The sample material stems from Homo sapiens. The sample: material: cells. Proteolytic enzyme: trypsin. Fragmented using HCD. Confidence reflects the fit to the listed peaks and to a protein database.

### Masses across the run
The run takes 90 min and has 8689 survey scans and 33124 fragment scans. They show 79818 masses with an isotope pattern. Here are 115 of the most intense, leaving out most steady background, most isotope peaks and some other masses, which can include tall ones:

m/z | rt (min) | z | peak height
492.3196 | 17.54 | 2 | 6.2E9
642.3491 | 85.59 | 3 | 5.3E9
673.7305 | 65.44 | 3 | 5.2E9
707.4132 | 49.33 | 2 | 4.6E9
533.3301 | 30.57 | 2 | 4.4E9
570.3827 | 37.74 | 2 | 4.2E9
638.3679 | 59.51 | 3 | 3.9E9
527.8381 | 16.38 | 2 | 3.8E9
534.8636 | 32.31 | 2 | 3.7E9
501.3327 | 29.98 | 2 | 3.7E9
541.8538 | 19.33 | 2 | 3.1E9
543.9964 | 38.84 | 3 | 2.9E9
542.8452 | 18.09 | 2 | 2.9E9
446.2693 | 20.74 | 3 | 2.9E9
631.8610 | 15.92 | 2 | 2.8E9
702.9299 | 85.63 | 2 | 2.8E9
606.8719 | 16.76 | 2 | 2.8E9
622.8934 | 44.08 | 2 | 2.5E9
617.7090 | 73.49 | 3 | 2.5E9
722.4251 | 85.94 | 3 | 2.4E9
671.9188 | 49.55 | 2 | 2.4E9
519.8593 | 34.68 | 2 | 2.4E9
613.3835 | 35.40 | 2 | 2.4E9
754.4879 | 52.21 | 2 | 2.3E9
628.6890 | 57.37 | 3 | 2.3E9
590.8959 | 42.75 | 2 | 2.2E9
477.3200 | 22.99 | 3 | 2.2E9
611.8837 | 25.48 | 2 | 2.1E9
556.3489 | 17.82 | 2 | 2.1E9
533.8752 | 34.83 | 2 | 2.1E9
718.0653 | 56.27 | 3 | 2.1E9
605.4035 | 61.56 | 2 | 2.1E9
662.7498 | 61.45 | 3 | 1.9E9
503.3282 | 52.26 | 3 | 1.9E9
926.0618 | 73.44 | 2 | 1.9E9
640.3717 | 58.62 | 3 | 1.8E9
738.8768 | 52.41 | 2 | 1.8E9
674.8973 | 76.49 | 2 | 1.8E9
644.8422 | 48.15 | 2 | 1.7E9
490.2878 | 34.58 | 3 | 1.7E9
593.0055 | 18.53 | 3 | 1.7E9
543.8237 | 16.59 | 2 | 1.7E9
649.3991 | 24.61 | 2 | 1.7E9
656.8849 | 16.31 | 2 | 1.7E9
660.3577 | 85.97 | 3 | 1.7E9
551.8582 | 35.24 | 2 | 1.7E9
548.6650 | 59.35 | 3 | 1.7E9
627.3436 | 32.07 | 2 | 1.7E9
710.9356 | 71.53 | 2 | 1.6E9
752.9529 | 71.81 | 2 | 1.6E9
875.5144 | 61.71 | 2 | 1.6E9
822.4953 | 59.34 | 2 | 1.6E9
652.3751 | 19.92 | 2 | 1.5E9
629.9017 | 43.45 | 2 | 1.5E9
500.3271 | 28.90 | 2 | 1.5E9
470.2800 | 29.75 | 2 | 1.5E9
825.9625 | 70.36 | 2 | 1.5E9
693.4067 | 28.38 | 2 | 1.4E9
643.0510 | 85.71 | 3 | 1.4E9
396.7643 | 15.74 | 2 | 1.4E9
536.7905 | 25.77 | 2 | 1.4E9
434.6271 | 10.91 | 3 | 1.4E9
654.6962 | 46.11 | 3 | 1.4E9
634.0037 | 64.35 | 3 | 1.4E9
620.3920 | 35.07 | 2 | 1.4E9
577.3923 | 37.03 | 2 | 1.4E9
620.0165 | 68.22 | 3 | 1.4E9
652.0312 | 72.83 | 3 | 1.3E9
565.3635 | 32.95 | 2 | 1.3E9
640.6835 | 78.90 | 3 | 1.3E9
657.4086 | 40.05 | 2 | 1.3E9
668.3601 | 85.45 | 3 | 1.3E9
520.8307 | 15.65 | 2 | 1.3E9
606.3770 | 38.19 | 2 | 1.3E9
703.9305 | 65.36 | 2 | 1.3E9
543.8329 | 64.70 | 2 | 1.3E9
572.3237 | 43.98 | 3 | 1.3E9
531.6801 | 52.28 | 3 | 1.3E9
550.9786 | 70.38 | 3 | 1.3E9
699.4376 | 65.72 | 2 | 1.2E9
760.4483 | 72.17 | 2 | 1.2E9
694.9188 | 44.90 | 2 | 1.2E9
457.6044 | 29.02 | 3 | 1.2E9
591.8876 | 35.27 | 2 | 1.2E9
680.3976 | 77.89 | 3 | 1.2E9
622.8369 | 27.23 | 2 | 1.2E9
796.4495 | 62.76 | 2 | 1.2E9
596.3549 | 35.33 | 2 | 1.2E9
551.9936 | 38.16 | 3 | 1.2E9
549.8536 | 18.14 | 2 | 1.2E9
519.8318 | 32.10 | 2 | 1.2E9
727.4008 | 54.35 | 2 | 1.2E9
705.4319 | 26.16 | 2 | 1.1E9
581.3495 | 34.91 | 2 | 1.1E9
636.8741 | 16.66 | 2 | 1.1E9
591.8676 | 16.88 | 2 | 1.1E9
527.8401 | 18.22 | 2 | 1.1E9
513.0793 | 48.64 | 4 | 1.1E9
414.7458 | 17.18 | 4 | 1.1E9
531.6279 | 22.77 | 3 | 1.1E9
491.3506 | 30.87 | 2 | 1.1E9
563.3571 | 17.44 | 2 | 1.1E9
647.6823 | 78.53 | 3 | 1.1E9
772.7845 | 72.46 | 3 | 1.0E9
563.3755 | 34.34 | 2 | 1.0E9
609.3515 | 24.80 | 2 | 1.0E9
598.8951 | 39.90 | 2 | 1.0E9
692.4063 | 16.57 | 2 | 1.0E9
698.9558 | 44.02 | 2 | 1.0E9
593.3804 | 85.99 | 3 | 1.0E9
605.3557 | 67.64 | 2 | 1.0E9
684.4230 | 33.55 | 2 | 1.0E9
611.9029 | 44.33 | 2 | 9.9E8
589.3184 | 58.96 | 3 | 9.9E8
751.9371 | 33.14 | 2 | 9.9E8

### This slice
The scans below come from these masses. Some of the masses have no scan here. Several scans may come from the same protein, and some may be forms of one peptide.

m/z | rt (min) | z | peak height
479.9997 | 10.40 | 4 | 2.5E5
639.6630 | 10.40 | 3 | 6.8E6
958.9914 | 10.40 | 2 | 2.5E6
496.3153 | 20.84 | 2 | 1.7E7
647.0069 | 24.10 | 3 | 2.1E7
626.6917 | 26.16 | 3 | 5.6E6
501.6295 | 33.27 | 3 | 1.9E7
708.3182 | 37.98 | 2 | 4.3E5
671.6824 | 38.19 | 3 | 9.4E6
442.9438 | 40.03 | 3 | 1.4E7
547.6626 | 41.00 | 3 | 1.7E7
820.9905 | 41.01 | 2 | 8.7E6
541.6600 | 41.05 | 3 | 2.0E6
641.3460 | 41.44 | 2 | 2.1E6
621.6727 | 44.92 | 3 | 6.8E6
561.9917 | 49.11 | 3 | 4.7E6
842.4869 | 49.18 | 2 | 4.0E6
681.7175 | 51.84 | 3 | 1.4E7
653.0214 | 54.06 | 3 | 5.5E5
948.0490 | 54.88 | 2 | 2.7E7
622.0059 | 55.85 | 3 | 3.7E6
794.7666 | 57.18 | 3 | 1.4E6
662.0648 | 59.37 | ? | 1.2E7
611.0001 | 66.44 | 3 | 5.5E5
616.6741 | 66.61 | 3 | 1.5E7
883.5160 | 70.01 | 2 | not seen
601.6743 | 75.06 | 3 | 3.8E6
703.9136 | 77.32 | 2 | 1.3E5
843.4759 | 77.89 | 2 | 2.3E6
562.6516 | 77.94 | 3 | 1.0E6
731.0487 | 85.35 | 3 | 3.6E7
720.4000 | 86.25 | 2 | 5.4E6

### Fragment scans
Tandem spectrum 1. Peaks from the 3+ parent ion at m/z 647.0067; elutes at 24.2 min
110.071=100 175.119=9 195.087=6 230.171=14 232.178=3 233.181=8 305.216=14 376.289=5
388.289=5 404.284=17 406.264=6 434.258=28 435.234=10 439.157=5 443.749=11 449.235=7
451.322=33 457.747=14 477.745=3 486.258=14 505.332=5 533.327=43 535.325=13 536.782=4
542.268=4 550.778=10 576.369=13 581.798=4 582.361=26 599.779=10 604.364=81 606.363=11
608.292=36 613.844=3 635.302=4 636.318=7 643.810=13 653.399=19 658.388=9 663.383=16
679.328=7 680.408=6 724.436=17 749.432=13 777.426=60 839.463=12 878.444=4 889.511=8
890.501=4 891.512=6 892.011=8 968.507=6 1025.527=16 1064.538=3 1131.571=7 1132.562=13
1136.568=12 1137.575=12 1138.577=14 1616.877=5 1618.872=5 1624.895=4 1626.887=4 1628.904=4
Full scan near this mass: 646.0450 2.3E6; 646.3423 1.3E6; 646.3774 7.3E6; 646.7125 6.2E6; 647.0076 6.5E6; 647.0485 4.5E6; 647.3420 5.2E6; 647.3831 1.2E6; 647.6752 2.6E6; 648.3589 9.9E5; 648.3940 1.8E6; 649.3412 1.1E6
Annotation: y1 +K(tmtpro) = 451.322 | y2 +M = 582.361 | y3 +A = 653.399 | y4 +A = 724.436 | y5 +D = 839.463 | y6 +E = 968.507 | y7 +G = 1025.527 | y8^2 +H = 581.798 | b1 +(tmtpro)-V = 404.284 | b2 +M = 535.325 | b3 +A = 606.363 | b4 +G = 663.383 | b5 +N = 777.426 | b6^2 +H = 457.747 | b7^2 +G = 486.258 | b8^2 +E = 550.778 | b9^2 +D = 608.292 | b10^2 +A = 643.810 | b11^2 +A = 679.328 | b6-17^2 = 449.235 | b7-17^2 = 477.745 | b8-17^2 = 542.268 | b9-17^2 = 599.779 | b10-17^2 = 635.302 | a1 = 376.289 | a5 = 749.432 | int(HG) = 195.087 | int(HGED) = 439.157 | H immonium = 110.071 | cleaved tag = 305.216
Suggested sequence: (tmtpro)-VMAGNHGEDAAMK(tmtpro), 0.99

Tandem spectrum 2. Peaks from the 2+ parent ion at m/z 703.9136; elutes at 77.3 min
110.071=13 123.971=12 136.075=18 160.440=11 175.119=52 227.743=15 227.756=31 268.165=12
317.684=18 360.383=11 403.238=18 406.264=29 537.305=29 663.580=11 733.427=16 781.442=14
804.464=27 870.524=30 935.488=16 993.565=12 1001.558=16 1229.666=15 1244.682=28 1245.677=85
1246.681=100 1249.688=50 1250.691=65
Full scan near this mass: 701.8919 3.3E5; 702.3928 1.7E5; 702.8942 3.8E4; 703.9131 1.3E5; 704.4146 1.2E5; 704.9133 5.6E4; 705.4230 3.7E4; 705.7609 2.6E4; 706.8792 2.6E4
Annotation: y1 +R = 175.119 | y8 = 870.524 | y9 +M = 1001.558 | b1 +(tmtpro)-T = 406.264 | b2 +M = 537.305 | b4 +PV = 733.427 | b5 +A = 804.464 | int(PVA) = 268.165
Suggested sequence: (tmtpro)-TMPVAMALLR, 0.99

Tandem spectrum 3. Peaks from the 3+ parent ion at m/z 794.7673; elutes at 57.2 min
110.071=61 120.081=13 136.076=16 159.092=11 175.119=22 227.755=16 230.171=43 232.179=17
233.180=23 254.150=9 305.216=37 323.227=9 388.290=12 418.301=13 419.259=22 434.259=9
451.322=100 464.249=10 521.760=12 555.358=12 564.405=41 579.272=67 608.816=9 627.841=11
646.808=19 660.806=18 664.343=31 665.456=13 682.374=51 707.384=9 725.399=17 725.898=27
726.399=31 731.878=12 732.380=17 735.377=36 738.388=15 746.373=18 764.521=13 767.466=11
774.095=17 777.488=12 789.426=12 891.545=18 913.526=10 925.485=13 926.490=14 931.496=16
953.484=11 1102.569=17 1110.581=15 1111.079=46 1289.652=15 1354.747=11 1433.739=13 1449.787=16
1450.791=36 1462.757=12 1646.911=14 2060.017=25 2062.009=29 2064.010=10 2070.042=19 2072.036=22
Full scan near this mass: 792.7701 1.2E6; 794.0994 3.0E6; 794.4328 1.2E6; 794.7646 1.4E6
Annotation: y1 +K(tmtpro) = 451.322 | y2 +I = 564.405 | y4 +SL = 764.521 | b1 +(tmtpro)-L = 418.301 | b2 +H = 555.358 | b5^2 +QED = 464.249 | b6^2 +N(deam) = 521.760 | b7^2 +D = 579.272 | b8^2 +Y = 660.806 | H immonium = 110.071 | Y immonium = 136.076 | cleaved tag = 305.216
Suggested sequence: (tmtpro)-LHQEDN(deam)DYINASLIK(tmtpro), 0.98

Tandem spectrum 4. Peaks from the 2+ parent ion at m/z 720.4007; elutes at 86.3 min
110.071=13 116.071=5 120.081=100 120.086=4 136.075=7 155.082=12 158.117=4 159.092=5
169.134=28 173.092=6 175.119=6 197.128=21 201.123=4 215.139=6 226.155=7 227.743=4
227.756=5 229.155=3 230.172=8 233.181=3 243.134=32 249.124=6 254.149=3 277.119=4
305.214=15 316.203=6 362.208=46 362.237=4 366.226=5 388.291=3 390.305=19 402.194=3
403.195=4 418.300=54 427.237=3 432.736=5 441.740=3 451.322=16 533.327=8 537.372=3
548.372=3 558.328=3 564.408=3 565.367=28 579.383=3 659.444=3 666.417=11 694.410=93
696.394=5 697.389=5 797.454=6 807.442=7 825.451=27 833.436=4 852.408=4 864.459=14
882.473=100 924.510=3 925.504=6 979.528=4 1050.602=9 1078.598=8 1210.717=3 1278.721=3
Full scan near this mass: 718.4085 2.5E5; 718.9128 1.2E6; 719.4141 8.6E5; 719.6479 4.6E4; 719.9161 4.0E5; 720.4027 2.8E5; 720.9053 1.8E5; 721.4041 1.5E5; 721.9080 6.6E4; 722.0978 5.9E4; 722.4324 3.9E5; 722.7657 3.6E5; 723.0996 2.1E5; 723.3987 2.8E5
Annotation: y2 +T(-h2o)L = 215.139 | y3 +F = 362.208 | y5 +PV = 558.328 | b1 +(tmtpro)-I = 418.300 | b2 +F = 565.367 | b3 +E = 694.410 | b4 +M = 825.451 | b5 +G = 882.473 | b6 +P = 979.528 | b7 +V = 1078.598 | y2-18 = 197.128 | b4-18 = 807.442 | b5-18 = 864.459 | a1 = 390.305 | a2 = 537.372 | a3 = 666.417 | a4 = 797.454 | a7 = 1050.602 | int(GP) = 155.082 | int(FE-28) = 249.124 | int(GPV) = 254.149 | int(FE) = 277.119 | int(PVFT(-h2o)) = 427.237 | F immonium = 120.081 | cleaved tag = 305.214
Suggested sequence: (tmtpro)-IFEMGPVFT(-h2o)L, 0.90

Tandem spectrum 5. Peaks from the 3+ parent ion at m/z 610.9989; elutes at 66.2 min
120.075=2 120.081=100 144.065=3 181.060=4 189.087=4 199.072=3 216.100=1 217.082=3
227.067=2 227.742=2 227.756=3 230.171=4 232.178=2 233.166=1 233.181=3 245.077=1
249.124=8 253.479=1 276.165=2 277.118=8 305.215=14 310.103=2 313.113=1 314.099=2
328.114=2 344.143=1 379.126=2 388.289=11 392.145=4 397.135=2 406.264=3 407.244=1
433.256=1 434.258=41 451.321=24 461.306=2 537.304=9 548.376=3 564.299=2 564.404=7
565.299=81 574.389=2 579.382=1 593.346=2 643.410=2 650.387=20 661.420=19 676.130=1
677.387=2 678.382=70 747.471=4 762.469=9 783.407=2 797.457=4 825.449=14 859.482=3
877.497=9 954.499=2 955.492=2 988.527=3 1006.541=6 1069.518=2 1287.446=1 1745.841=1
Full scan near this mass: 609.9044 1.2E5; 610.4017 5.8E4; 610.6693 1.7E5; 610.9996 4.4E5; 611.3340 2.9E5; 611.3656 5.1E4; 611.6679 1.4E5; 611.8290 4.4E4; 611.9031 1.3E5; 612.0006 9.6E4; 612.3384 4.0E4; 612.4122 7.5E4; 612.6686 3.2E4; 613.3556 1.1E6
Annotation: y1 +K(tmtpro) = 451.321 | y2 +L = 564.404 | y3 +N(-nh3) = 661.420 | y4 +T = 762.469 | y5 +D = 877.497 | y6 +E = 1006.541 | b1 +(tmtpro)-E = 434.258 | b2 +M = 565.299 | b3 +I = 678.382 | b4 +F = 825.449 | b5 +E = 954.499 | b6 +D = 1069.518 | y3-18 = 643.410 | y5-18 = 859.482 | y6-18 = 988.527 | a1 = 406.264 | a2 = 537.304 | a3 = 650.387 | a4 = 797.457 | int(TN(-nh3)-18) = 181.060 | int(DT-28) = 189.087 | int(TN(-nh3)) = 199.072 | int(DT) = 217.082 | int(ED-18) = 227.067 | int(ED) = 245.077 | int(FE-28) = 249.124 | int(FE) = 277.118 | int(DTN(-nh3)) = 314.099 | int(FED) = 392.145 | F immonium = 120.081 | cleaved tag = 305.215
Suggested sequence: (tmtpro)-EMIFEDTN(-nh3)LK(tmtpro), 0.75 / another sequence or form, 0.25

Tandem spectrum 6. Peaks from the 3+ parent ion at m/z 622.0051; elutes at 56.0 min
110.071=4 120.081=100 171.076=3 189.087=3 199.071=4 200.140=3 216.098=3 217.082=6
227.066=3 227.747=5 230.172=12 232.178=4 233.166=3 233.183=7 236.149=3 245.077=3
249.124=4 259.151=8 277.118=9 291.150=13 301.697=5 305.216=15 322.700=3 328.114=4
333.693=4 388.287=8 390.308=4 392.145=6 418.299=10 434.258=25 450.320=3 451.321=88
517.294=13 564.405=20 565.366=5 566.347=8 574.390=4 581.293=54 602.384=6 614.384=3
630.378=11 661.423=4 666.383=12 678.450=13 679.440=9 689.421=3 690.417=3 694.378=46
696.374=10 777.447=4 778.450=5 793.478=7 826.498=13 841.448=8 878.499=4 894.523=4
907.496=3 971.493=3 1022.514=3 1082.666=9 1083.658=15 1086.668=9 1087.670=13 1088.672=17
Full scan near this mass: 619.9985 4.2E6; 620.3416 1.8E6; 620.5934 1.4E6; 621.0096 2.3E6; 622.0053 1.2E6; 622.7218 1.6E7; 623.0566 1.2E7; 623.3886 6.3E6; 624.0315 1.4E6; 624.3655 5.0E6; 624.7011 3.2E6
Annotation: y1 +K(tmtpro) = 451.321 | y2 +L = 564.405 | y3 +N = 678.450 | y5 +DT = 894.523 | b1 +(tmtpro)-E = 434.258 | b2 +M(ox) = 581.293 | b3 +I = 694.378 | b4 +F = 841.448 | y3-17 = 661.423 | b2-64 = 517.294 | b3-64 = 630.378 | b4-64 = 777.447 | a3 = 666.383 | int(DT-28) = 189.087 | int(DT-18) = 199.071 | int(TN) = 216.098 | int(DT) = 217.082 | int(ED-18) = 227.066 | int(ED) = 245.077 | int(FE-28) = 249.124 | int(FE) = 277.118 | int(FED) = 392.145 | F immonium = 120.081 | cleaved tag = 305.216
Suggested sequence: (tmtpro)-EM(ox)IFEDTNLK(tmtpro), 0.99

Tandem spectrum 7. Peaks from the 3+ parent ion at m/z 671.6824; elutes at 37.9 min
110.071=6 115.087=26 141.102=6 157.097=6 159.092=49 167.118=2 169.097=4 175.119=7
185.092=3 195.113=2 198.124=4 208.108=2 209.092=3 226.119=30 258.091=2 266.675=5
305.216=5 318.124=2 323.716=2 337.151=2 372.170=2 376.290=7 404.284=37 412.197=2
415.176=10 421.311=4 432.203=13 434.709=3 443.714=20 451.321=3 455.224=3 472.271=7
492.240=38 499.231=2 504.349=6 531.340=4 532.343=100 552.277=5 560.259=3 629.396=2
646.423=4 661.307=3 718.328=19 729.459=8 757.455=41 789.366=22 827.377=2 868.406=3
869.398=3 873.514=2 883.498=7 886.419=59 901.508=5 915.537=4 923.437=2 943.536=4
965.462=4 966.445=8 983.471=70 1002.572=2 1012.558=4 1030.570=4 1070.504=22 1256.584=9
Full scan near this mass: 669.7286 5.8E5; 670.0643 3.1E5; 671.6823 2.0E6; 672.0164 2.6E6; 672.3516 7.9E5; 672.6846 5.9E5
Annotation: y1 +R = 175.119 | y3 +PC(cam) = 432.203 | y4 +Q = 560.259 | y5 +T = 661.307 | y6 +G = 718.328 | y7 +A = 789.366 | y8 +P = 886.419 | y8^2 = 443.714 | y9 +P = 983.471 | y9^2 = 492.240 | y10 +S = 1070.504 | y11 +W = 1256.584 | b1 +(tmtpro)-V = 404.284 | b2 +Q = 532.343 | b3 +P = 629.396 | b4 +Q = 757.455 | b5 +W = 943.536 | b6 +S = 1030.570 | y2-17 = 318.124 | y3-17 = 415.176 | y8-18 = 868.406 | y8-17 = 869.398 | y8-18^2 = 434.709 | y9-18 = 965.462 | y9-17 = 966.445 | b6-18 = 1012.558 | a1 = 376.290 | a2 = 504.349 | a4 = 729.459 | a5 = 915.537 | a6 = 1002.572 | int(PA-28) = 141.102 | int(SP-28) = 157.097 | int(PP-28) = 167.118 | int(PA) = 169.097 | int(SP) = 185.092 | int(PP) = 195.113 | int(QP-28) = 198.124 | int(QP) = 226.119 | int(PC(cam)) = 258.091 | int(PQW) = 412.197 | int(PAGTQ) = 455.224 | int(PQWS) = 499.231 | int(PPAGTQ) = 552.277 | W immonium = 159.092 | cleaved tag = 305.216
Suggested sequence: (tmtpro)-VQPQWSPPAGTQPC(cam)R, 0.99

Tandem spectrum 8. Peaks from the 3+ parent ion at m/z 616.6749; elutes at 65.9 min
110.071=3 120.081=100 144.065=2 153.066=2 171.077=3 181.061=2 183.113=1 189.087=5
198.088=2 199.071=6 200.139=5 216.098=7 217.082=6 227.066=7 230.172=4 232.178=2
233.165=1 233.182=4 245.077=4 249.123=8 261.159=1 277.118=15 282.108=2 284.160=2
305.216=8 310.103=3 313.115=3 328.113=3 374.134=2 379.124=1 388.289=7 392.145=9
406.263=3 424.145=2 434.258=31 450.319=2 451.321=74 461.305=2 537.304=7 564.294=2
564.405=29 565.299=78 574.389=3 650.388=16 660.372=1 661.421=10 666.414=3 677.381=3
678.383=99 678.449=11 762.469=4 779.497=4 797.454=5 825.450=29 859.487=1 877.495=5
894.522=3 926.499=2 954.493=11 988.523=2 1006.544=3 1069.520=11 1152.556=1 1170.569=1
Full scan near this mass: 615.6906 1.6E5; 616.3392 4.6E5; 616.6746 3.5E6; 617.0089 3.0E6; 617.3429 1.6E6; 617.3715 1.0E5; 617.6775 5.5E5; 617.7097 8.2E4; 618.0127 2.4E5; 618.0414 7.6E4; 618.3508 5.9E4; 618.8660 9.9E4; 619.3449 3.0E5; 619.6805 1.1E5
Against scan 6, the neutral mass is about 15.99 Da lighter. Shared peaks include scan 6's b1, y1, y2, y3 and y5. Shifted by that mass: scan 6's b2 to 565.299, b3 to 678.383, b4 to 825.450.
Annotation: y1 +K(tmtpro) = 451.321 | y2 +L = 564.405 | y3 +N = 678.449 | y4 +T = 779.497 | y5 +D = 894.522 | b1 +(tmtpro)-E = 434.258 | b2 +M = 565.299 | b3 +I = 678.383 | b4 +F = 825.450 | b5 +E = 954.493 | b6 +D = 1069.520 | b7 +T = 1170.569 | y3-17 = 661.421 | y4-17 = 762.469 | y5-17 = 877.495 | y6-17 = 1006.544 | b3-18 = 660.372 | b7-18 = 1152.556 | a1 = 406.263 | a2 = 537.304 | a3 = 650.388 | a4 = 797.454 | a5 = 926.499 | int(DT-28) = 189.087 | int(TN-18) = 198.088 | int(DT-18) = 199.071 | int(TN) = 216.098 | int(DT) = 217.082 | int(ED-18) = 227.066 | int(IF-28) = 233.165 | int(ED) = 245.077 | int(FE-28) = 249.123 | int(IF) = 261.159 | int(FE) = 277.118 | int(FED-18) = 374.134 | int(FED) = 392.145 | F immonium = 120.081 | cleaved tag = 305.216
Suggested sequence: (tmtpro)-EMIFEDTNLK(tmtpro), 0.99

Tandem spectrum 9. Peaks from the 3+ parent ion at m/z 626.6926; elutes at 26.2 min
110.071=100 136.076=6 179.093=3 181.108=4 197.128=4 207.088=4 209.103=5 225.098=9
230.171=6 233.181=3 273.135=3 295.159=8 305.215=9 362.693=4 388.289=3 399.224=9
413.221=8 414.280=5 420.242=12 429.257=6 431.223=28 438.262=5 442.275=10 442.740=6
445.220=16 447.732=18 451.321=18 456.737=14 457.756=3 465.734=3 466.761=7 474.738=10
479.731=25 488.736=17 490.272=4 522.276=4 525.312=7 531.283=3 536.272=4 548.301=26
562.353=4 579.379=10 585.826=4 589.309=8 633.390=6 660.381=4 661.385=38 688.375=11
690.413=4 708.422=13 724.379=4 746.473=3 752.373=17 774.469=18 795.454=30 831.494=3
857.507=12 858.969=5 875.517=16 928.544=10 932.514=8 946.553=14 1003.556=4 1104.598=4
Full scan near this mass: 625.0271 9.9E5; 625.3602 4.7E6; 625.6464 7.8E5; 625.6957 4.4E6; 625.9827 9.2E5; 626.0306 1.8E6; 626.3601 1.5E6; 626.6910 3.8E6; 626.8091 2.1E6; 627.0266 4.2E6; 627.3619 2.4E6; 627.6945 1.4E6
Annotation: y1 +K(tmtpro) = 451.321 | y2 +Q = 579.379 | y3 +E = 708.422 | y4 +S = 795.454 | y5 +H = 932.514 | y5^2 = 466.761 | y6 +A = 1003.556 | y7 +T = 1104.598 | b1 +(tmtpro)-D = 420.242 | b2 +Q = 548.301 | b3 +L = 661.385 | b4 +L = 774.469 | b5 +T = 875.517 | b6 +A = 946.553 | b8^2 +HS = 585.826 | y2-17 = 562.353 | y3-18 = 690.413 | y5-18^2 = 457.756 | b5-18 = 857.507 | b6-18 = 928.544 | a3 = 633.390 | a4 = 746.473 | int(AH-28) = 181.108 | int(HS-18) = 207.088 | int(AH) = 209.103 | int(HS) = 225.098 | H immonium = 110.071 | cleaved tag = 305.215
Suggested sequence: (tmtpro)-DQLLTAHSEQK(tmtpro), 0.99

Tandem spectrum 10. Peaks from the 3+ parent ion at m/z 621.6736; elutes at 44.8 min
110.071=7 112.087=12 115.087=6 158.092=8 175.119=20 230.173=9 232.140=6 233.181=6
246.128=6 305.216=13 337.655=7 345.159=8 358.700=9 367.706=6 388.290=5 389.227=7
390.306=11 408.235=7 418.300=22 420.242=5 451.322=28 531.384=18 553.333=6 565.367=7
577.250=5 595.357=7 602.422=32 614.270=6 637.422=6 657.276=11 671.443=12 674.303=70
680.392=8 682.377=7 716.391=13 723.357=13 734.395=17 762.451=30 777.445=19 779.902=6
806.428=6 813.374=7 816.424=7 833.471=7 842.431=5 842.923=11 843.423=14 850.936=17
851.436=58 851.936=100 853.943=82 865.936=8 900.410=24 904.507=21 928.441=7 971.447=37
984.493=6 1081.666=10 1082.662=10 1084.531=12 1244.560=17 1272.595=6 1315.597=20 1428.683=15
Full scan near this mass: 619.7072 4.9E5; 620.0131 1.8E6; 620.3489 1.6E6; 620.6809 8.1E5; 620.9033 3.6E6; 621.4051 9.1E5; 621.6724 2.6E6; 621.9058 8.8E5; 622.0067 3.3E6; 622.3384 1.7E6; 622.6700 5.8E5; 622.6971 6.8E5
Annotation: y1 +R = 175.119 | y2 +G = 232.140 | y5 +GQC(cam) = 577.250 | y6 +P = 674.303 | y6^2 = 337.655 | y13^2 = 723.357 | b1 +(tmtpro)-L = 418.300 | b2 +L = 531.384 | b3 +A = 602.422 | b4 +C(cam) = 762.451 | b8^2 = 595.357 | y1-17 = 158.092 | y6-17 = 657.276 | y7-17 = 813.374 | y8-17 = 900.410 | y9-17 = 971.447 | y10-17 = 1084.531 | y11-17 = 1244.560 | y12-17 = 1315.597 | y13-17 = 1428.683 | a1 = 390.306 | int(LAC(cam)) = 345.159 | R-17 immonium = 112.087 | cleaved tag = 305.216
Suggested sequence: (tmtpro)-LLAC(cam)IASRPGQC(cam)GR, 0.99

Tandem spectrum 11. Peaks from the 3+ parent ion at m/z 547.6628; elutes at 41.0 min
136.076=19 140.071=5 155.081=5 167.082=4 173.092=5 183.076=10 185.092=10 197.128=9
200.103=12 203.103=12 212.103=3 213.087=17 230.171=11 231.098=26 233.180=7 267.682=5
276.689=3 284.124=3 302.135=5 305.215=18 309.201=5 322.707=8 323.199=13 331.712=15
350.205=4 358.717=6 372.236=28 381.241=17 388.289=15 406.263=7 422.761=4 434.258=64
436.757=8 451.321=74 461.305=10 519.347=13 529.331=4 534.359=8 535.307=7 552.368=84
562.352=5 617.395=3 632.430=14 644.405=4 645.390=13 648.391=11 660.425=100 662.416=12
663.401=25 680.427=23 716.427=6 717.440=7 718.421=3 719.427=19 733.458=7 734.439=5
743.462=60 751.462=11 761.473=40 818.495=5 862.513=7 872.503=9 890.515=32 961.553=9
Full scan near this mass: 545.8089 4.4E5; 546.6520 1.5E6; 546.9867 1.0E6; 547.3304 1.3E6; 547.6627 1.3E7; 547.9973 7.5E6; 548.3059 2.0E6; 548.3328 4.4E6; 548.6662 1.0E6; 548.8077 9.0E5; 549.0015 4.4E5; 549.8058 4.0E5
Annotation: y1 +K(tmtpro) = 451.321 | y2 +T = 552.368 | y2^2 = 276.689 | y3 +Q = 680.427 | y4 +A = 751.462 | b1 +(tmtpro)-E = 434.258 | b3 +LI = 660.425 | b4 +T = 761.473 | b5 +E = 890.515 | b6 +A = 961.553 | y2-18 = 534.359 | y2-18^2 = 267.682 | y3-18 = 662.416 | y3-17 = 663.401 | y3-18^2 = 331.712 | y4-18 = 733.458 | y4-17 = 734.439 | b2-18 = 529.331 | b4-18 = 743.462 | b5-18 = 872.503 | a1 = 406.263 | a2 = 519.347 | a3 = 632.430 | int(AQ) = 200.103 | int(TE-28) = 203.103 | int(TE-18) = 213.087 | int(TE) = 231.098 | int(TEA-18) = 284.124 | int(TEA) = 302.135 | cleaved tag = 305.215
Suggested sequence: (tmtpro)-ELITEAQTK(tmtpro), 0.99

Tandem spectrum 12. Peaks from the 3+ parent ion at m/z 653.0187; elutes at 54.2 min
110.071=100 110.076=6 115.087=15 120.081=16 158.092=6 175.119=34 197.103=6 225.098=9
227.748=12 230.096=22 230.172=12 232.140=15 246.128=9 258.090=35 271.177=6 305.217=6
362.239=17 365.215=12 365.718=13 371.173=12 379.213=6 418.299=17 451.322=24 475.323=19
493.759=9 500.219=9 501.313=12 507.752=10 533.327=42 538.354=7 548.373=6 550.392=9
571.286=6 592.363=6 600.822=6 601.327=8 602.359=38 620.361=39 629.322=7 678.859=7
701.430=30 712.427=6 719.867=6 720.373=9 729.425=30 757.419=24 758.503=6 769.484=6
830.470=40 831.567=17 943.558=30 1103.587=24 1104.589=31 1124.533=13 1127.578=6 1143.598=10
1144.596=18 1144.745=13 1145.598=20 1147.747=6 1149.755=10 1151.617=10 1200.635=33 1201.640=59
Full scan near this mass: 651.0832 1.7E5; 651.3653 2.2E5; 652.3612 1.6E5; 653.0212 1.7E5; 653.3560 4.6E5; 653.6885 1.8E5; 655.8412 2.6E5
Annotation: y1 +R = 175.119 | y5 = 501.313 | y6 +T = 602.359 | y7 +V = 701.430 | y8 +E = 830.470 | y9 +L = 943.558 | y10 +C(cam) = 1103.587 | y11 +P = 1200.635 | y11^2 = 600.822 | b1 +(tmtpro)-L = 418.299 | b2 +D = 533.327 | b3 +S = 620.361 | b4 +H = 757.419 | b4^2 = 379.213 | b6^2 +PC(cam) = 507.752 | b7 +L = 1127.578 | y1-17 = 158.092 | y2-17 = 271.177 | b10-18^2 = 719.867 | a3 = 592.363 | a4 = 729.425 | int(SH-28) = 197.103 | int(SH) = 225.098 | int(PC(cam)-28) = 230.096 | int(PC(cam)) = 258.090 | int(PC(cam)L) = 371.173 | int(PC(cam)LE) = 500.219 | H immonium = 110.071 | y11^2 iso1 = 601.327 | b10-18^2 iso1 = 720.373 | y10 iso1 = 1104.589
Suggested sequence: (tmtpro)-LDSHPC(cam)LEVTAAALR, 0.90

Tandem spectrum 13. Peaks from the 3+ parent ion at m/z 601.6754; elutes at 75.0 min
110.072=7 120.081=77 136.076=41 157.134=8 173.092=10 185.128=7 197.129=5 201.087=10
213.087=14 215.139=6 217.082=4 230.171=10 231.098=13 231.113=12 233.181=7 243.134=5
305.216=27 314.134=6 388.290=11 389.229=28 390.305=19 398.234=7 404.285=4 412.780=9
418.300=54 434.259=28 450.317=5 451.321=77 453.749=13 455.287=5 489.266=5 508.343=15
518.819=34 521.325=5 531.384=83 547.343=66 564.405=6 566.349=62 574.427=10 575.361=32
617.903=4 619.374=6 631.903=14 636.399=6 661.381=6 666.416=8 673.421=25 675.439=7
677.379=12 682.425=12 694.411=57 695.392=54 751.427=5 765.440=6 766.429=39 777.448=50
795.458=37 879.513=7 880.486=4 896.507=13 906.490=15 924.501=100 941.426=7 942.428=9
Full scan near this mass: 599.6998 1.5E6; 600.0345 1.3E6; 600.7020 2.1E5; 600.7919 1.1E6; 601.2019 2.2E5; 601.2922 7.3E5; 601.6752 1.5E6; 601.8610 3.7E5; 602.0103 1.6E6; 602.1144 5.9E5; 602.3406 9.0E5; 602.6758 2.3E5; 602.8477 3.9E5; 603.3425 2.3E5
Annotation: y1 +K(tmtpro) = 451.321 | y2 +D = 566.349 | y3 +E = 695.392 | y4 +A = 766.429 | y5 +L = 879.513 | b1 +(tmtpro)-E = 434.259 | b2 +L = 547.343 | b3 +F = 694.411 | b4 +T = 795.458 | b5 +E = 924.501 | y3-18 = 677.379 | b4-18 = 777.448 | b5-18 = 906.490 | a3 = 666.416 | a5 = 896.507 | int(LA-28) = 157.134 | int(AE-28) = 173.092 | int(LA) = 185.128 | int(AE) = 201.087 | int(TE-18) = 213.087 | int(EL-28) = 215.139 | int(TE) = 231.098 | int(EL) = 243.134 | F immonium = 120.081 | cleaved tag = 305.216
Suggested sequence: (tmtpro)-ELFTELAEDK(tmtpro), 0.99

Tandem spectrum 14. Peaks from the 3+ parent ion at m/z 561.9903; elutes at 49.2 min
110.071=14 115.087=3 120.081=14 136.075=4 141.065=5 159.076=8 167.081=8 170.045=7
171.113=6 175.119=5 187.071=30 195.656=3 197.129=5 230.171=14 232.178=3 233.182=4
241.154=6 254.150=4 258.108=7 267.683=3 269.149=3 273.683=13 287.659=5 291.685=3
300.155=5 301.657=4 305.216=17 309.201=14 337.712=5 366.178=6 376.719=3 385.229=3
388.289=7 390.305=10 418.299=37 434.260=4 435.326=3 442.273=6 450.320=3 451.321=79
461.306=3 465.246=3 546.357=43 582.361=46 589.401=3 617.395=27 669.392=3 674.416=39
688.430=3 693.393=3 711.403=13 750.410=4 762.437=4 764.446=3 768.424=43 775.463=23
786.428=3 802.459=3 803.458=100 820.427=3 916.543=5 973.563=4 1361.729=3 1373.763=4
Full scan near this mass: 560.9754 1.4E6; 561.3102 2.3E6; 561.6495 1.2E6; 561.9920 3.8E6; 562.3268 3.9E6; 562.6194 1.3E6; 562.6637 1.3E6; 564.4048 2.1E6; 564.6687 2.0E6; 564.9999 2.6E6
Annotation: y1 +K(tmtpro) = 451.321 | y2 +M = 582.361 | y2^2 = 291.685 | y3 +E = 711.403 | y4 +G = 768.424 | b1 +(tmtpro)-I = 418.299 | b2 +Q = 546.357 | b3 +A = 617.395 | b4 +G = 674.416 | b5 +E = 803.458 | b6 +I = 916.543 | b7 +G = 973.563 | y3-18 = 693.393 | y4-18 = 750.410 | b5-17 = 786.428 | a1 = 390.305 | a3 = 589.401 | a5 = 775.463 | int(GE-28) = 159.076 | int(IG) = 171.113 | int(GE) = 187.071 | int(AGE) = 258.108 | int(GEI) = 300.155 | cleaved tag = 305.216
Suggested sequence: (tmtpro)-IQAGEIGEMK(tmtpro), 0.99

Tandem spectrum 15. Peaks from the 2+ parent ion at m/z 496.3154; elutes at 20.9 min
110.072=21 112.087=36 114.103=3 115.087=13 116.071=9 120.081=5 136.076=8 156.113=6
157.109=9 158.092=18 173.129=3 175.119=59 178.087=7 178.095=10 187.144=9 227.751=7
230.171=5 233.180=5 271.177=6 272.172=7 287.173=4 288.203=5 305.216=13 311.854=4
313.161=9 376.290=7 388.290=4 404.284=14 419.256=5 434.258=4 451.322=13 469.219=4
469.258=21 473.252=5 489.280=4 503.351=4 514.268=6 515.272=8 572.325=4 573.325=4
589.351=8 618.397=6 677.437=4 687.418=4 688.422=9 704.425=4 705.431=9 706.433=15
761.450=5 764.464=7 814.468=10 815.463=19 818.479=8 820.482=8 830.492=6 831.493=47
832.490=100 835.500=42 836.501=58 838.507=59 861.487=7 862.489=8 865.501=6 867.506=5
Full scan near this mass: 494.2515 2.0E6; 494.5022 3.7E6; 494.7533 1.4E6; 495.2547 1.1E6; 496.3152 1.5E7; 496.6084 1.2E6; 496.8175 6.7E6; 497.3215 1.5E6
Annotation: y1 +R = 175.119 | y2 +L = 288.203 | y5 +GGS = 489.280 | b1 +(tmtpro)-V = 404.284 | b2 +V = 503.351 | b5 +GGS = 704.425 | y1-18 = 157.109 | y1-17 = 158.092 | y2-17 = 271.177 | a1 = 376.290 | R-17 immonium = 112.087 | cleaved tag = 305.216
Suggested sequence: (tmtpro)-VVGGSLR, 0.90

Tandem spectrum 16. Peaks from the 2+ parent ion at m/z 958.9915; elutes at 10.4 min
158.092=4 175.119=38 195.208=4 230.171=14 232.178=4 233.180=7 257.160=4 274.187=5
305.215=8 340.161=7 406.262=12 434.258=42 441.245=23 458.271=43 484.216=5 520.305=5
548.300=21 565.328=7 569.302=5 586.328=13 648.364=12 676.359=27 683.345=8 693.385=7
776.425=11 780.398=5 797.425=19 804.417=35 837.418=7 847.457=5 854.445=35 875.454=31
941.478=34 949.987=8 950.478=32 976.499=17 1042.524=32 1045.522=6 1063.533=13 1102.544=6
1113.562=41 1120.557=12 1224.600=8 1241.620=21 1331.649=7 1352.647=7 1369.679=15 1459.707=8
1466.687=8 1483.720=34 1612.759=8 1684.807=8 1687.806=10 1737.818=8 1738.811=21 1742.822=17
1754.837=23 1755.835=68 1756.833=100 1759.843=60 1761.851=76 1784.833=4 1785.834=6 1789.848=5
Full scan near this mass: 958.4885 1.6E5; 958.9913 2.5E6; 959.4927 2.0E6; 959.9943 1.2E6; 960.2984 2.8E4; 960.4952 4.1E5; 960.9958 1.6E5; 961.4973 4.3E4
Annotation: y1 +R = 175.119 | y2 +V = 274.187 | y4 +PS = 458.271 | y5 +Q = 586.328 | y7 +PN = 797.425 | y8 +G = 854.445 | y9 +S = 941.478 | y10 +T = 1042.524 | y11 +A = 1113.562 | y12 +Q = 1241.620 | y13 +Q = 1369.679 | y14 +N = 1483.720 | b1 +(tmtpro)-E = 434.258 | b2 +N = 548.300 | b3 +Q = 676.359 | b4 +Q = 804.417 | b5 +A = 875.454 | b6 +T = 976.499 | b7 +S = 1063.533 | b8 +G = 1120.557 | b10 +PN = 1331.649 | b11 +Q = 1459.707 | y1-17 = 158.092 | y2-17 = 257.160 | y4-17 = 441.245 | y5-17 = 569.302 | y6-17 = 683.345 | y7-17 = 780.398 | y8-17 = 837.418 | y12-17 = 1224.600 | y13-17 = 1352.647 | y14-17 = 1466.687 | b7-18 = 1045.522 | b8-18 = 1102.544 | a1 = 406.262 | a2 = 520.305 | a3 = 648.364 | a4 = 776.425 | a5 = 847.457 | precursor-18^2 = 949.987 | precursor-17^2 = 950.478 | int(PNQ) = 340.161 | cleaved tag = 305.215
Suggested sequence: (tmtpro)-ENQQATSGPNQPSVR, 0.99

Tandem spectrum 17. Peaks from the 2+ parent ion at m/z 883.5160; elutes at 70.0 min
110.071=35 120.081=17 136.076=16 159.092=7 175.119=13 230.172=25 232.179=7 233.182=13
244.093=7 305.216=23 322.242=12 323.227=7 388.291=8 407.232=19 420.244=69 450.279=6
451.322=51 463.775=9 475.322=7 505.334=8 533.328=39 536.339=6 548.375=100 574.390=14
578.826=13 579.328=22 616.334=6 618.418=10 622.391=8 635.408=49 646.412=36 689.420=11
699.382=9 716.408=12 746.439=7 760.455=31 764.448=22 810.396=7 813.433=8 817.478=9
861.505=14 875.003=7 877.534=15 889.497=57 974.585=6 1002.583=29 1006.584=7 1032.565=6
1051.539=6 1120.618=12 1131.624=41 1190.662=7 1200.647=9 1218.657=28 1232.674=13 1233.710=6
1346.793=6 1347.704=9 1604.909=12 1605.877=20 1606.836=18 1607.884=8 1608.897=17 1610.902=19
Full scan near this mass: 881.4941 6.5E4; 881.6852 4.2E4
Annotation: y1 +K(tmtpro) = 451.322 | y2 +P = 548.375 | y3 +S = 635.408 | y4 +E = 764.448 | y5 +L = 877.534 | y6 +E = 1006.584 | y7 +N = 1120.618 | y8 +L = 1233.710 | y9 +L = 1346.793 | b1 +(tmtpro)-D = 420.244 | b2 +L = 533.328 | b3 +L = 646.412 | b4 +N = 760.455 | b5 +E = 889.497 | b6 +L = 1002.583 | b7 +E = 1131.624 | b8 +S = 1218.657 | y4-18 = 746.439 | b8-18 = 1200.647 | a2 = 505.334 | a3 = 618.418 | a5 = 861.505 | a6 = 974.585 | a8 = 1190.662 | precursor-17^2 = 875.003 | int(NE) = 244.093 | cleaved tag = 305.216
Suggested sequence: (tmtpro)-DLLNELESPK(tmtpro), 0.99

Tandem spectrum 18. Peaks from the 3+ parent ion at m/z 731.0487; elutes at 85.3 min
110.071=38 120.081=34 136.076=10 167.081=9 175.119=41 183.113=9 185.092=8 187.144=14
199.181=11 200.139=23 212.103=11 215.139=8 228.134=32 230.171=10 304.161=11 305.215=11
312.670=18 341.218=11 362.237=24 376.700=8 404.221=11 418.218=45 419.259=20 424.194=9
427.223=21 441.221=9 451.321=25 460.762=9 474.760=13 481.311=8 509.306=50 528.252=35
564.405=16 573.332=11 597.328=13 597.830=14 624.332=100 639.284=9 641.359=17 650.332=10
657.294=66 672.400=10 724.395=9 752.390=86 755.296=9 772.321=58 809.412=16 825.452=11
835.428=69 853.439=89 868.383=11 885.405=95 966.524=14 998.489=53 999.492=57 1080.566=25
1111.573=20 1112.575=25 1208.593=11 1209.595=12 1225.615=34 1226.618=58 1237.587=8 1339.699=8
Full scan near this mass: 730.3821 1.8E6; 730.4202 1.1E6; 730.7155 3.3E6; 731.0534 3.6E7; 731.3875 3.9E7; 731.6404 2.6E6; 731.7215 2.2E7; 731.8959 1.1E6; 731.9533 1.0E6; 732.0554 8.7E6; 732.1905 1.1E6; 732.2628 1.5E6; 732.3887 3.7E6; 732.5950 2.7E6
Annotation: y1 +R = 175.119 | y2 +E = 304.161 | y3 +H = 441.221 | y4 +S = 528.252 | y5 +E = 657.294 | y6 +D = 772.321 | y7 +L = 885.405 | y8 +I = 998.489 | y9 +L = 1111.573 | y10 +N = 1225.615 | b1 +(tmtpro)-G = 362.237 | b2 +F = 509.306 | b3 +D = 624.332 | b4 +Q = 752.390 | b5 +T = 853.439 | b6 +I = 966.524 | b7 +N = 1080.566 | y3-17 = 424.194 | y5-18 = 639.284 | y6-17 = 755.296 | y7-17 = 868.383 | y10-17 = 1208.593 | b5-18 = 835.428 | a2 = 481.311 | a4 = 724.395 | int(TI-28) = 187.144 | int(IN-28) = 200.139 | int(TI) = 215.139 | int(IN) = 228.134 | int(INL) = 341.218 | H immonium = 110.071 | F immonium = 120.081 | cleaved tag = 305.215 | y8 iso1 = 999.492 | y9 iso1 = 1112.575 | y10-17 iso1 = 1209.595
Suggested sequence: (tmtpro)-GFDQTINLILDESHER, 0.99

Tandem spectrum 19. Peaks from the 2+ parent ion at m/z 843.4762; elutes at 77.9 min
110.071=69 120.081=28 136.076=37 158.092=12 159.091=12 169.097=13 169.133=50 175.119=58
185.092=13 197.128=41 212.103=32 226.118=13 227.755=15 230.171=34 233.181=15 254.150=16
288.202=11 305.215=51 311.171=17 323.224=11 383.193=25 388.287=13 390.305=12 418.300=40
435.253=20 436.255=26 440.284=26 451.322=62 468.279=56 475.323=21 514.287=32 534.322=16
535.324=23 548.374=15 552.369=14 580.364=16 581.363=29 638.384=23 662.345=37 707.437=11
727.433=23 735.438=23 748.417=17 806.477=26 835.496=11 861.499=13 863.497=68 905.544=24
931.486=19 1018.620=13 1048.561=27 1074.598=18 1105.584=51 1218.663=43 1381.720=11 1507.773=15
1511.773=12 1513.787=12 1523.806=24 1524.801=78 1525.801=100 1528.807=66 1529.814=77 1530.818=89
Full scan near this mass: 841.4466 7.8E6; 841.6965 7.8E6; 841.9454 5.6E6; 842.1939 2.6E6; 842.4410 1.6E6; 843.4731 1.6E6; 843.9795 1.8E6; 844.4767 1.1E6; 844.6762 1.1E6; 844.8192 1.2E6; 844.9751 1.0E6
Annotation: y1 +R = 175.119 | y9 = 1048.561 | y10 +G = 1105.584 | y11 +L = 1218.663 | b1 +(tmtpro)-Y = 468.279 | b2 +L = 581.363 | b3 +G = 638.384 | b4 +P = 735.438 | b5 +A = 806.477 | b6 +V = 905.544 | b7 +L = 1018.620 | y1-17 = 158.092 | a1 = 440.284 | a4 = 707.437 | int(GPA) = 226.118 | Y immonium = 136.076 | cleaved tag = 305.215
Suggested sequence: (tmtpro)-YLGPAVLMQAYR, 0.99

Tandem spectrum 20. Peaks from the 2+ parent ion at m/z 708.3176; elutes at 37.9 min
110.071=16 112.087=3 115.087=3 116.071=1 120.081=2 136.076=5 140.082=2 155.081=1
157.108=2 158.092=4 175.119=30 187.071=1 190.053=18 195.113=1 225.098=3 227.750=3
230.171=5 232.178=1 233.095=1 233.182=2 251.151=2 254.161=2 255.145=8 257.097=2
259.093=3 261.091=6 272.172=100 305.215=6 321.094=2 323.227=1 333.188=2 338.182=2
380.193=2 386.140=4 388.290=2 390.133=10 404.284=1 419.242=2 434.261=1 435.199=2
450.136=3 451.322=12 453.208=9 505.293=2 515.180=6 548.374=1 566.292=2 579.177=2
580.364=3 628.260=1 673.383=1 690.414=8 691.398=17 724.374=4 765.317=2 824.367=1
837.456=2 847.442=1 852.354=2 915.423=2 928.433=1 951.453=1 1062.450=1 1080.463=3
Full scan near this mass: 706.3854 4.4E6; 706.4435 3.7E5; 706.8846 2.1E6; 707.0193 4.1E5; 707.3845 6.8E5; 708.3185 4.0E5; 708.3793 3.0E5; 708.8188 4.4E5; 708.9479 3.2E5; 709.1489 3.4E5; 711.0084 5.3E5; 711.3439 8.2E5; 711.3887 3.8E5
Annotation: y1 +R = 175.119 | y2 +P = 272.172 | y6 = 724.374 | y7 +L = 837.456 | b1 +(ac)-M(ox) = 190.053 | b2 +M = 321.094 | b3 +E = 450.136 | b4 +E = 579.177 | y1-18 = 157.108 | y1-17 = 158.092 | y2-18 = 254.161 | y2-17 = 255.145 | b2-64 = 257.097 | b3-64 = 386.140 | b4-64 = 515.180 | b5-64 = 628.260 | b7-64 = 852.354 | b9-64 = 1080.463 | int(HS) = 225.098 | int(ME-28) = 233.095 | int(LH) = 251.151 | int(EE) = 259.093 | int(ME) = 261.091 | int(LHS) = 338.182 | int(ELH) = 380.193 | int(MEE) = 390.133 | int(HSLD) = 453.208 | H immonium = 110.071 | R-17 immonium = 112.087
Suggested sequence: (ac)-M(ox)MEELHSLDPR, 0.95

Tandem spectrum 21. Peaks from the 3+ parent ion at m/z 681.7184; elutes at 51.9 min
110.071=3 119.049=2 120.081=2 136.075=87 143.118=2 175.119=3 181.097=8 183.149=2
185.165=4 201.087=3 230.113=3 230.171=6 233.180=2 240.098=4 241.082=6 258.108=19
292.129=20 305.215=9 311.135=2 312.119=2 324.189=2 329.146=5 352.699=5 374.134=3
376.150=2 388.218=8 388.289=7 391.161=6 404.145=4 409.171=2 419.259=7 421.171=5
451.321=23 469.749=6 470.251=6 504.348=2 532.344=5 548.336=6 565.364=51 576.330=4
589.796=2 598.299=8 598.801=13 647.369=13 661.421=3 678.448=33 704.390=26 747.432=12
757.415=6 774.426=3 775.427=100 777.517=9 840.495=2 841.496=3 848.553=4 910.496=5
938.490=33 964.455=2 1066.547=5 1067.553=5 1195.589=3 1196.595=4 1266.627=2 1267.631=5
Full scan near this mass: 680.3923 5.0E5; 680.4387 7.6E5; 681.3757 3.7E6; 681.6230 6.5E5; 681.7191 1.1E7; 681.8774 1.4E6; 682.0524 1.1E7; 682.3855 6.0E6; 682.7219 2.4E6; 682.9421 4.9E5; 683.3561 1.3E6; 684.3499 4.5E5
Annotation: y1 +K(tmtpro) = 451.321 | y2 +N = 565.364 | y3 +I = 678.448 | y4 +V = 777.517 | y5 +A = 848.553 | b1 +(tmtpro)-N = 419.259 | b2 +L = 532.344 | b3 +D = 647.369 | b4 +G = 704.390 | b5 +A = 775.427 | b6 +Y = 938.490 | b7 +Q = 1066.547 | b8 +E = 1195.589 | b9 +A = 1266.627 | y2-17 = 548.336 | y3-17 = 661.421 | b5-18 = 757.415 | a2 = 504.348 | a5 = 747.432 | a6 = 910.496 | int(EA) = 201.087 | int(QE-28) = 230.113 | int(QE-18) = 240.098 | int(QE) = 258.108 | int(YQ) = 292.129 | int(QEA-18) = 311.135 | int(QEA) = 329.146 | int(YQE) = 421.171 | Y immonium = 136.075 | cleaved tag = 305.215 | b7 iso1 = 1067.553
Suggested sequence: (tmtpro)-NLDGAYQEAVINK(tmtpro), 0.99

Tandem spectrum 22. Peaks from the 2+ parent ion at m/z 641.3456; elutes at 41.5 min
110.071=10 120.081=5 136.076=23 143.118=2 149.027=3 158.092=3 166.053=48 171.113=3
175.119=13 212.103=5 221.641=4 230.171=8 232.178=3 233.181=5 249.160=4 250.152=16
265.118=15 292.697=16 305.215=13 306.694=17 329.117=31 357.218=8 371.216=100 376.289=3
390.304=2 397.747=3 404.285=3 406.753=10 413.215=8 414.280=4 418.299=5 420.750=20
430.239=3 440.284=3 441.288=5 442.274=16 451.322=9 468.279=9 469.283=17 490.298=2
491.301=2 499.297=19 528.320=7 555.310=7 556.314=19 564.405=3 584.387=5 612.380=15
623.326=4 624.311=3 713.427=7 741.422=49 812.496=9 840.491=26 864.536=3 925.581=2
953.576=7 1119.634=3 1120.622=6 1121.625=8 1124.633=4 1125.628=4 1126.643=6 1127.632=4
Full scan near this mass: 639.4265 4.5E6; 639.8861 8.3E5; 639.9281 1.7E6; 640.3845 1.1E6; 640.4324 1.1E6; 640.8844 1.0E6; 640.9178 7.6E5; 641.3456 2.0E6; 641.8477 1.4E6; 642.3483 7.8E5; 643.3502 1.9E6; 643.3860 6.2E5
Annotation: y1 +M(ox) = 166.053 | y2 +Y = 329.117 | b1 +(tmtpro)-H = 442.274 | b2 +G = 499.297 | b3 +L = 612.380 | b4 +E = 741.422 | b4^2 = 371.216 | b5 +V = 840.491 | b5^2 = 420.750 | b6 +I = 953.576 | y2-64 = 265.118 | a1 = 414.280 | a3 = 584.387 | a4 = 713.427 | a5 = 812.496 | a6 = 925.581 | int(GL-28) = 143.118 | int(GL) = 171.113 | H immonium = 110.071 | Y immonium = 136.076 | cleaved tag = 305.215
Suggested sequence: (tmtpro)-HGLEVIYM(ox), 0.99

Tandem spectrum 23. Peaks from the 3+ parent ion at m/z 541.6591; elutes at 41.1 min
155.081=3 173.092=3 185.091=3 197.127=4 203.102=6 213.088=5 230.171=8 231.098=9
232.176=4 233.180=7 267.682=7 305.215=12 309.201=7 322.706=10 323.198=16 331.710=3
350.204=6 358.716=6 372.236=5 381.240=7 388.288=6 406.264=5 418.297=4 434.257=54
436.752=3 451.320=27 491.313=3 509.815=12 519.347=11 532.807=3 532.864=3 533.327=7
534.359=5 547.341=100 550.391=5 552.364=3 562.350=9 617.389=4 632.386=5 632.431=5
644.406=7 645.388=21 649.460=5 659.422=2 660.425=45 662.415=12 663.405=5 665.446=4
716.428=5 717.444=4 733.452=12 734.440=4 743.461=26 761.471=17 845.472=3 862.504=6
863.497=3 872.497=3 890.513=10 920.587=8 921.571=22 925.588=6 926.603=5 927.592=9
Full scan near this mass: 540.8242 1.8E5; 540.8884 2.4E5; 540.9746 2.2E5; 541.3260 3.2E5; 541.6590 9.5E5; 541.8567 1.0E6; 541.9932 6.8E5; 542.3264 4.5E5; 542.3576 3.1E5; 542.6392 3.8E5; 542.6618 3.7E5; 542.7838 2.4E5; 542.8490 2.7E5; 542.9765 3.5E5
Compared with scan 11, the neutral mass is about 18.01 Da lighter. Recurring here: that scan's b1, b3, b4, b5 and y1. Shifted by that mass, divided by the ion's charge: scan 11's y2 to 534.359, y2^2 to 267.682, y3 to 662.415, y4 to 733.452.
Annotation: y1 +K(tmtpro) = 451.320 | y2 +T(-h2o) = 534.359 | y2^2 = 267.682 | y3 +Q = 662.415 | y3^2 = 331.710 | y4 +A = 733.452 | b1 +(tmtpro)-E = 434.257 | b2 +L = 547.341 | b3 +I = 660.425 | b4 +T = 761.471 | b5 +E = 890.513 | y3-18 = 644.406 | y3-17 = 645.388 | y3-18^2 = 322.706 | y3-17^2 = 323.198 | y4-17 = 716.428 | y4-17^2 = 358.716 | y5-17 = 845.472 | b4-18 = 743.461 | b5-18 = 872.497 | a1 = 406.264 | a2 = 519.347 | a3 = 632.431 | int(TE-28) = 203.102 | int(TE-18) = 213.088 | int(TE) = 231.098 | cleaved tag = 305.215
Suggested sequence: (tmtpro)-ELITEAQT(-h2o)K(tmtpro), 0.90

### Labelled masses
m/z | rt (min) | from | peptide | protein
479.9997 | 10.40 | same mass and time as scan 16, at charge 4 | (tmtpro)-ENQQATSGPNQPSVR | YBX3
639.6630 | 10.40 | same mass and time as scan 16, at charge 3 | (tmtpro)-ENQQATSGPNQPSVR | YBX3
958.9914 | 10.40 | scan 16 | (tmtpro)-ENQQATSGPNQPSVR | YBX3
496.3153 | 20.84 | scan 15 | (tmtpro)-VVGGSLR | PTPN1
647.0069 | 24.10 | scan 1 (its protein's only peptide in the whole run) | (tmtpro)-VMAGNHGEDAAMK(tmtpro) | AVL9 (rests on one peptide)
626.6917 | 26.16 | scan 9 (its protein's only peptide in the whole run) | (tmtpro)-DQLLTAHSEQK(tmtpro) | SOX13 (rests on one peptide)
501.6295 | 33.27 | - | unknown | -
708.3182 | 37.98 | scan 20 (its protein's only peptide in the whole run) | (ac)-M(ox)MEELHSLDPR | TLK2 (or a close relative) (rests on one peptide)
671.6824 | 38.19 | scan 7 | (tmtpro)-VQPQWSPPAGTQPC(cam)R | CARS1
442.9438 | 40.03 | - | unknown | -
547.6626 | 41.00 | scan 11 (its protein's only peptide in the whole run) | (tmtpro)-ELITEAQTK(tmtpro) | NOM1 (rests on one peptide)
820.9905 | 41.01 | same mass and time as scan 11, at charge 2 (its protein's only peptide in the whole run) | (tmtpro)-ELITEAQTK(tmtpro) | NOM1 (rests on one peptide)
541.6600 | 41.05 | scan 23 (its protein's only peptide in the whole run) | (tmtpro)-ELITEAQT(-h2o)K(tmtpro) | NOM1 (rests on one peptide)
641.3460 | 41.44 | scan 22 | (tmtpro)-HGLEVIYM(ox) | HSP90AA1 (or a close relative)
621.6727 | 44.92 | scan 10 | (tmtpro)-LLAC(cam)IASRPGQC(cam)GR | RPS8
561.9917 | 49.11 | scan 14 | (tmtpro)-IQAGEIGEMK(tmtpro) | YBX3
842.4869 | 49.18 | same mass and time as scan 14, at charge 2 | (tmtpro)-IQAGEIGEMK(tmtpro) | YBX3
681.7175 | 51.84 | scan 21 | (tmtpro)-NLDGAYQEAVINK(tmtpro) | ARID4B
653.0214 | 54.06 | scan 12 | (tmtpro)-LDSHPC(cam)LEVTAAALR | RNPEP
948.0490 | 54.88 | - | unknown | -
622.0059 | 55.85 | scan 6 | (tmtpro)-EM(ox)IFEDTNLK(tmtpro) | PTPN1
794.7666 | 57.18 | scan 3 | (tmtpro)-LHQEDN(deam)DYINASLIK(tmtpro) | PTPN1
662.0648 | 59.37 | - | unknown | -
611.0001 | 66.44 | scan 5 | (tmtpro)-EMIFEDTN(-nh3)LK(tmtpro) (uncertain) | PTPN1, if the peptide is right
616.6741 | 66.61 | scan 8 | (tmtpro)-EMIFEDTNLK(tmtpro) | PTPN1
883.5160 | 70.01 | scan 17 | (tmtpro)-DLLNELESPK(tmtpro) | WDR11
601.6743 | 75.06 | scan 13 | (tmtpro)-ELFTELAEDK(tmtpro) | HSP90AA1
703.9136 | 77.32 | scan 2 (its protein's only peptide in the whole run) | (tmtpro)-TMPVAMALLR | TAF2 (rests on one peptide)
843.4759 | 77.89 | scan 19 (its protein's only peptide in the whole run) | (tmtpro)-YLGPAVLMQAYR | SDHB (rests on one peptide)
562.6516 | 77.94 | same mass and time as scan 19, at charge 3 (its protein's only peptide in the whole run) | (tmtpro)-YLGPAVLMQAYR | SDHB (rests on one peptide)
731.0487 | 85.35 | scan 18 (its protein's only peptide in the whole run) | (tmtpro)-GFDQTINLILDESHER | LSM8 (rests on one peptide)
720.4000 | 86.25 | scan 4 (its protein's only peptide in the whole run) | (tmtpro)-IFEMGPVFT(-h2o)L | MT-CO2 (rests on one peptide)

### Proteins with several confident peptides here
- Scans 3, 6, 8 and 15: 3 peptides of Tyrosine-protein phosphatase non-receptor type 1 (PTPN1, P18031). These scans cover residues 59-73, 132-141 and 374-380 of its 435 residues. Scan 5 may belong here too.
- Scans 13 and 22: 2 peptides of Heat shock protein HSP 90-alpha (HSP90AA1, P07900). These scans cover residues 422-431 and 514-521 of its 732 residues. 1 of the peptides could also come from a close relative.
- Scans 14 and 16: 2 peptides of Y-box-binding protein 3 (YBX3, P16989). These scans cover residues 259-268 and 312-326 of its 372 residues.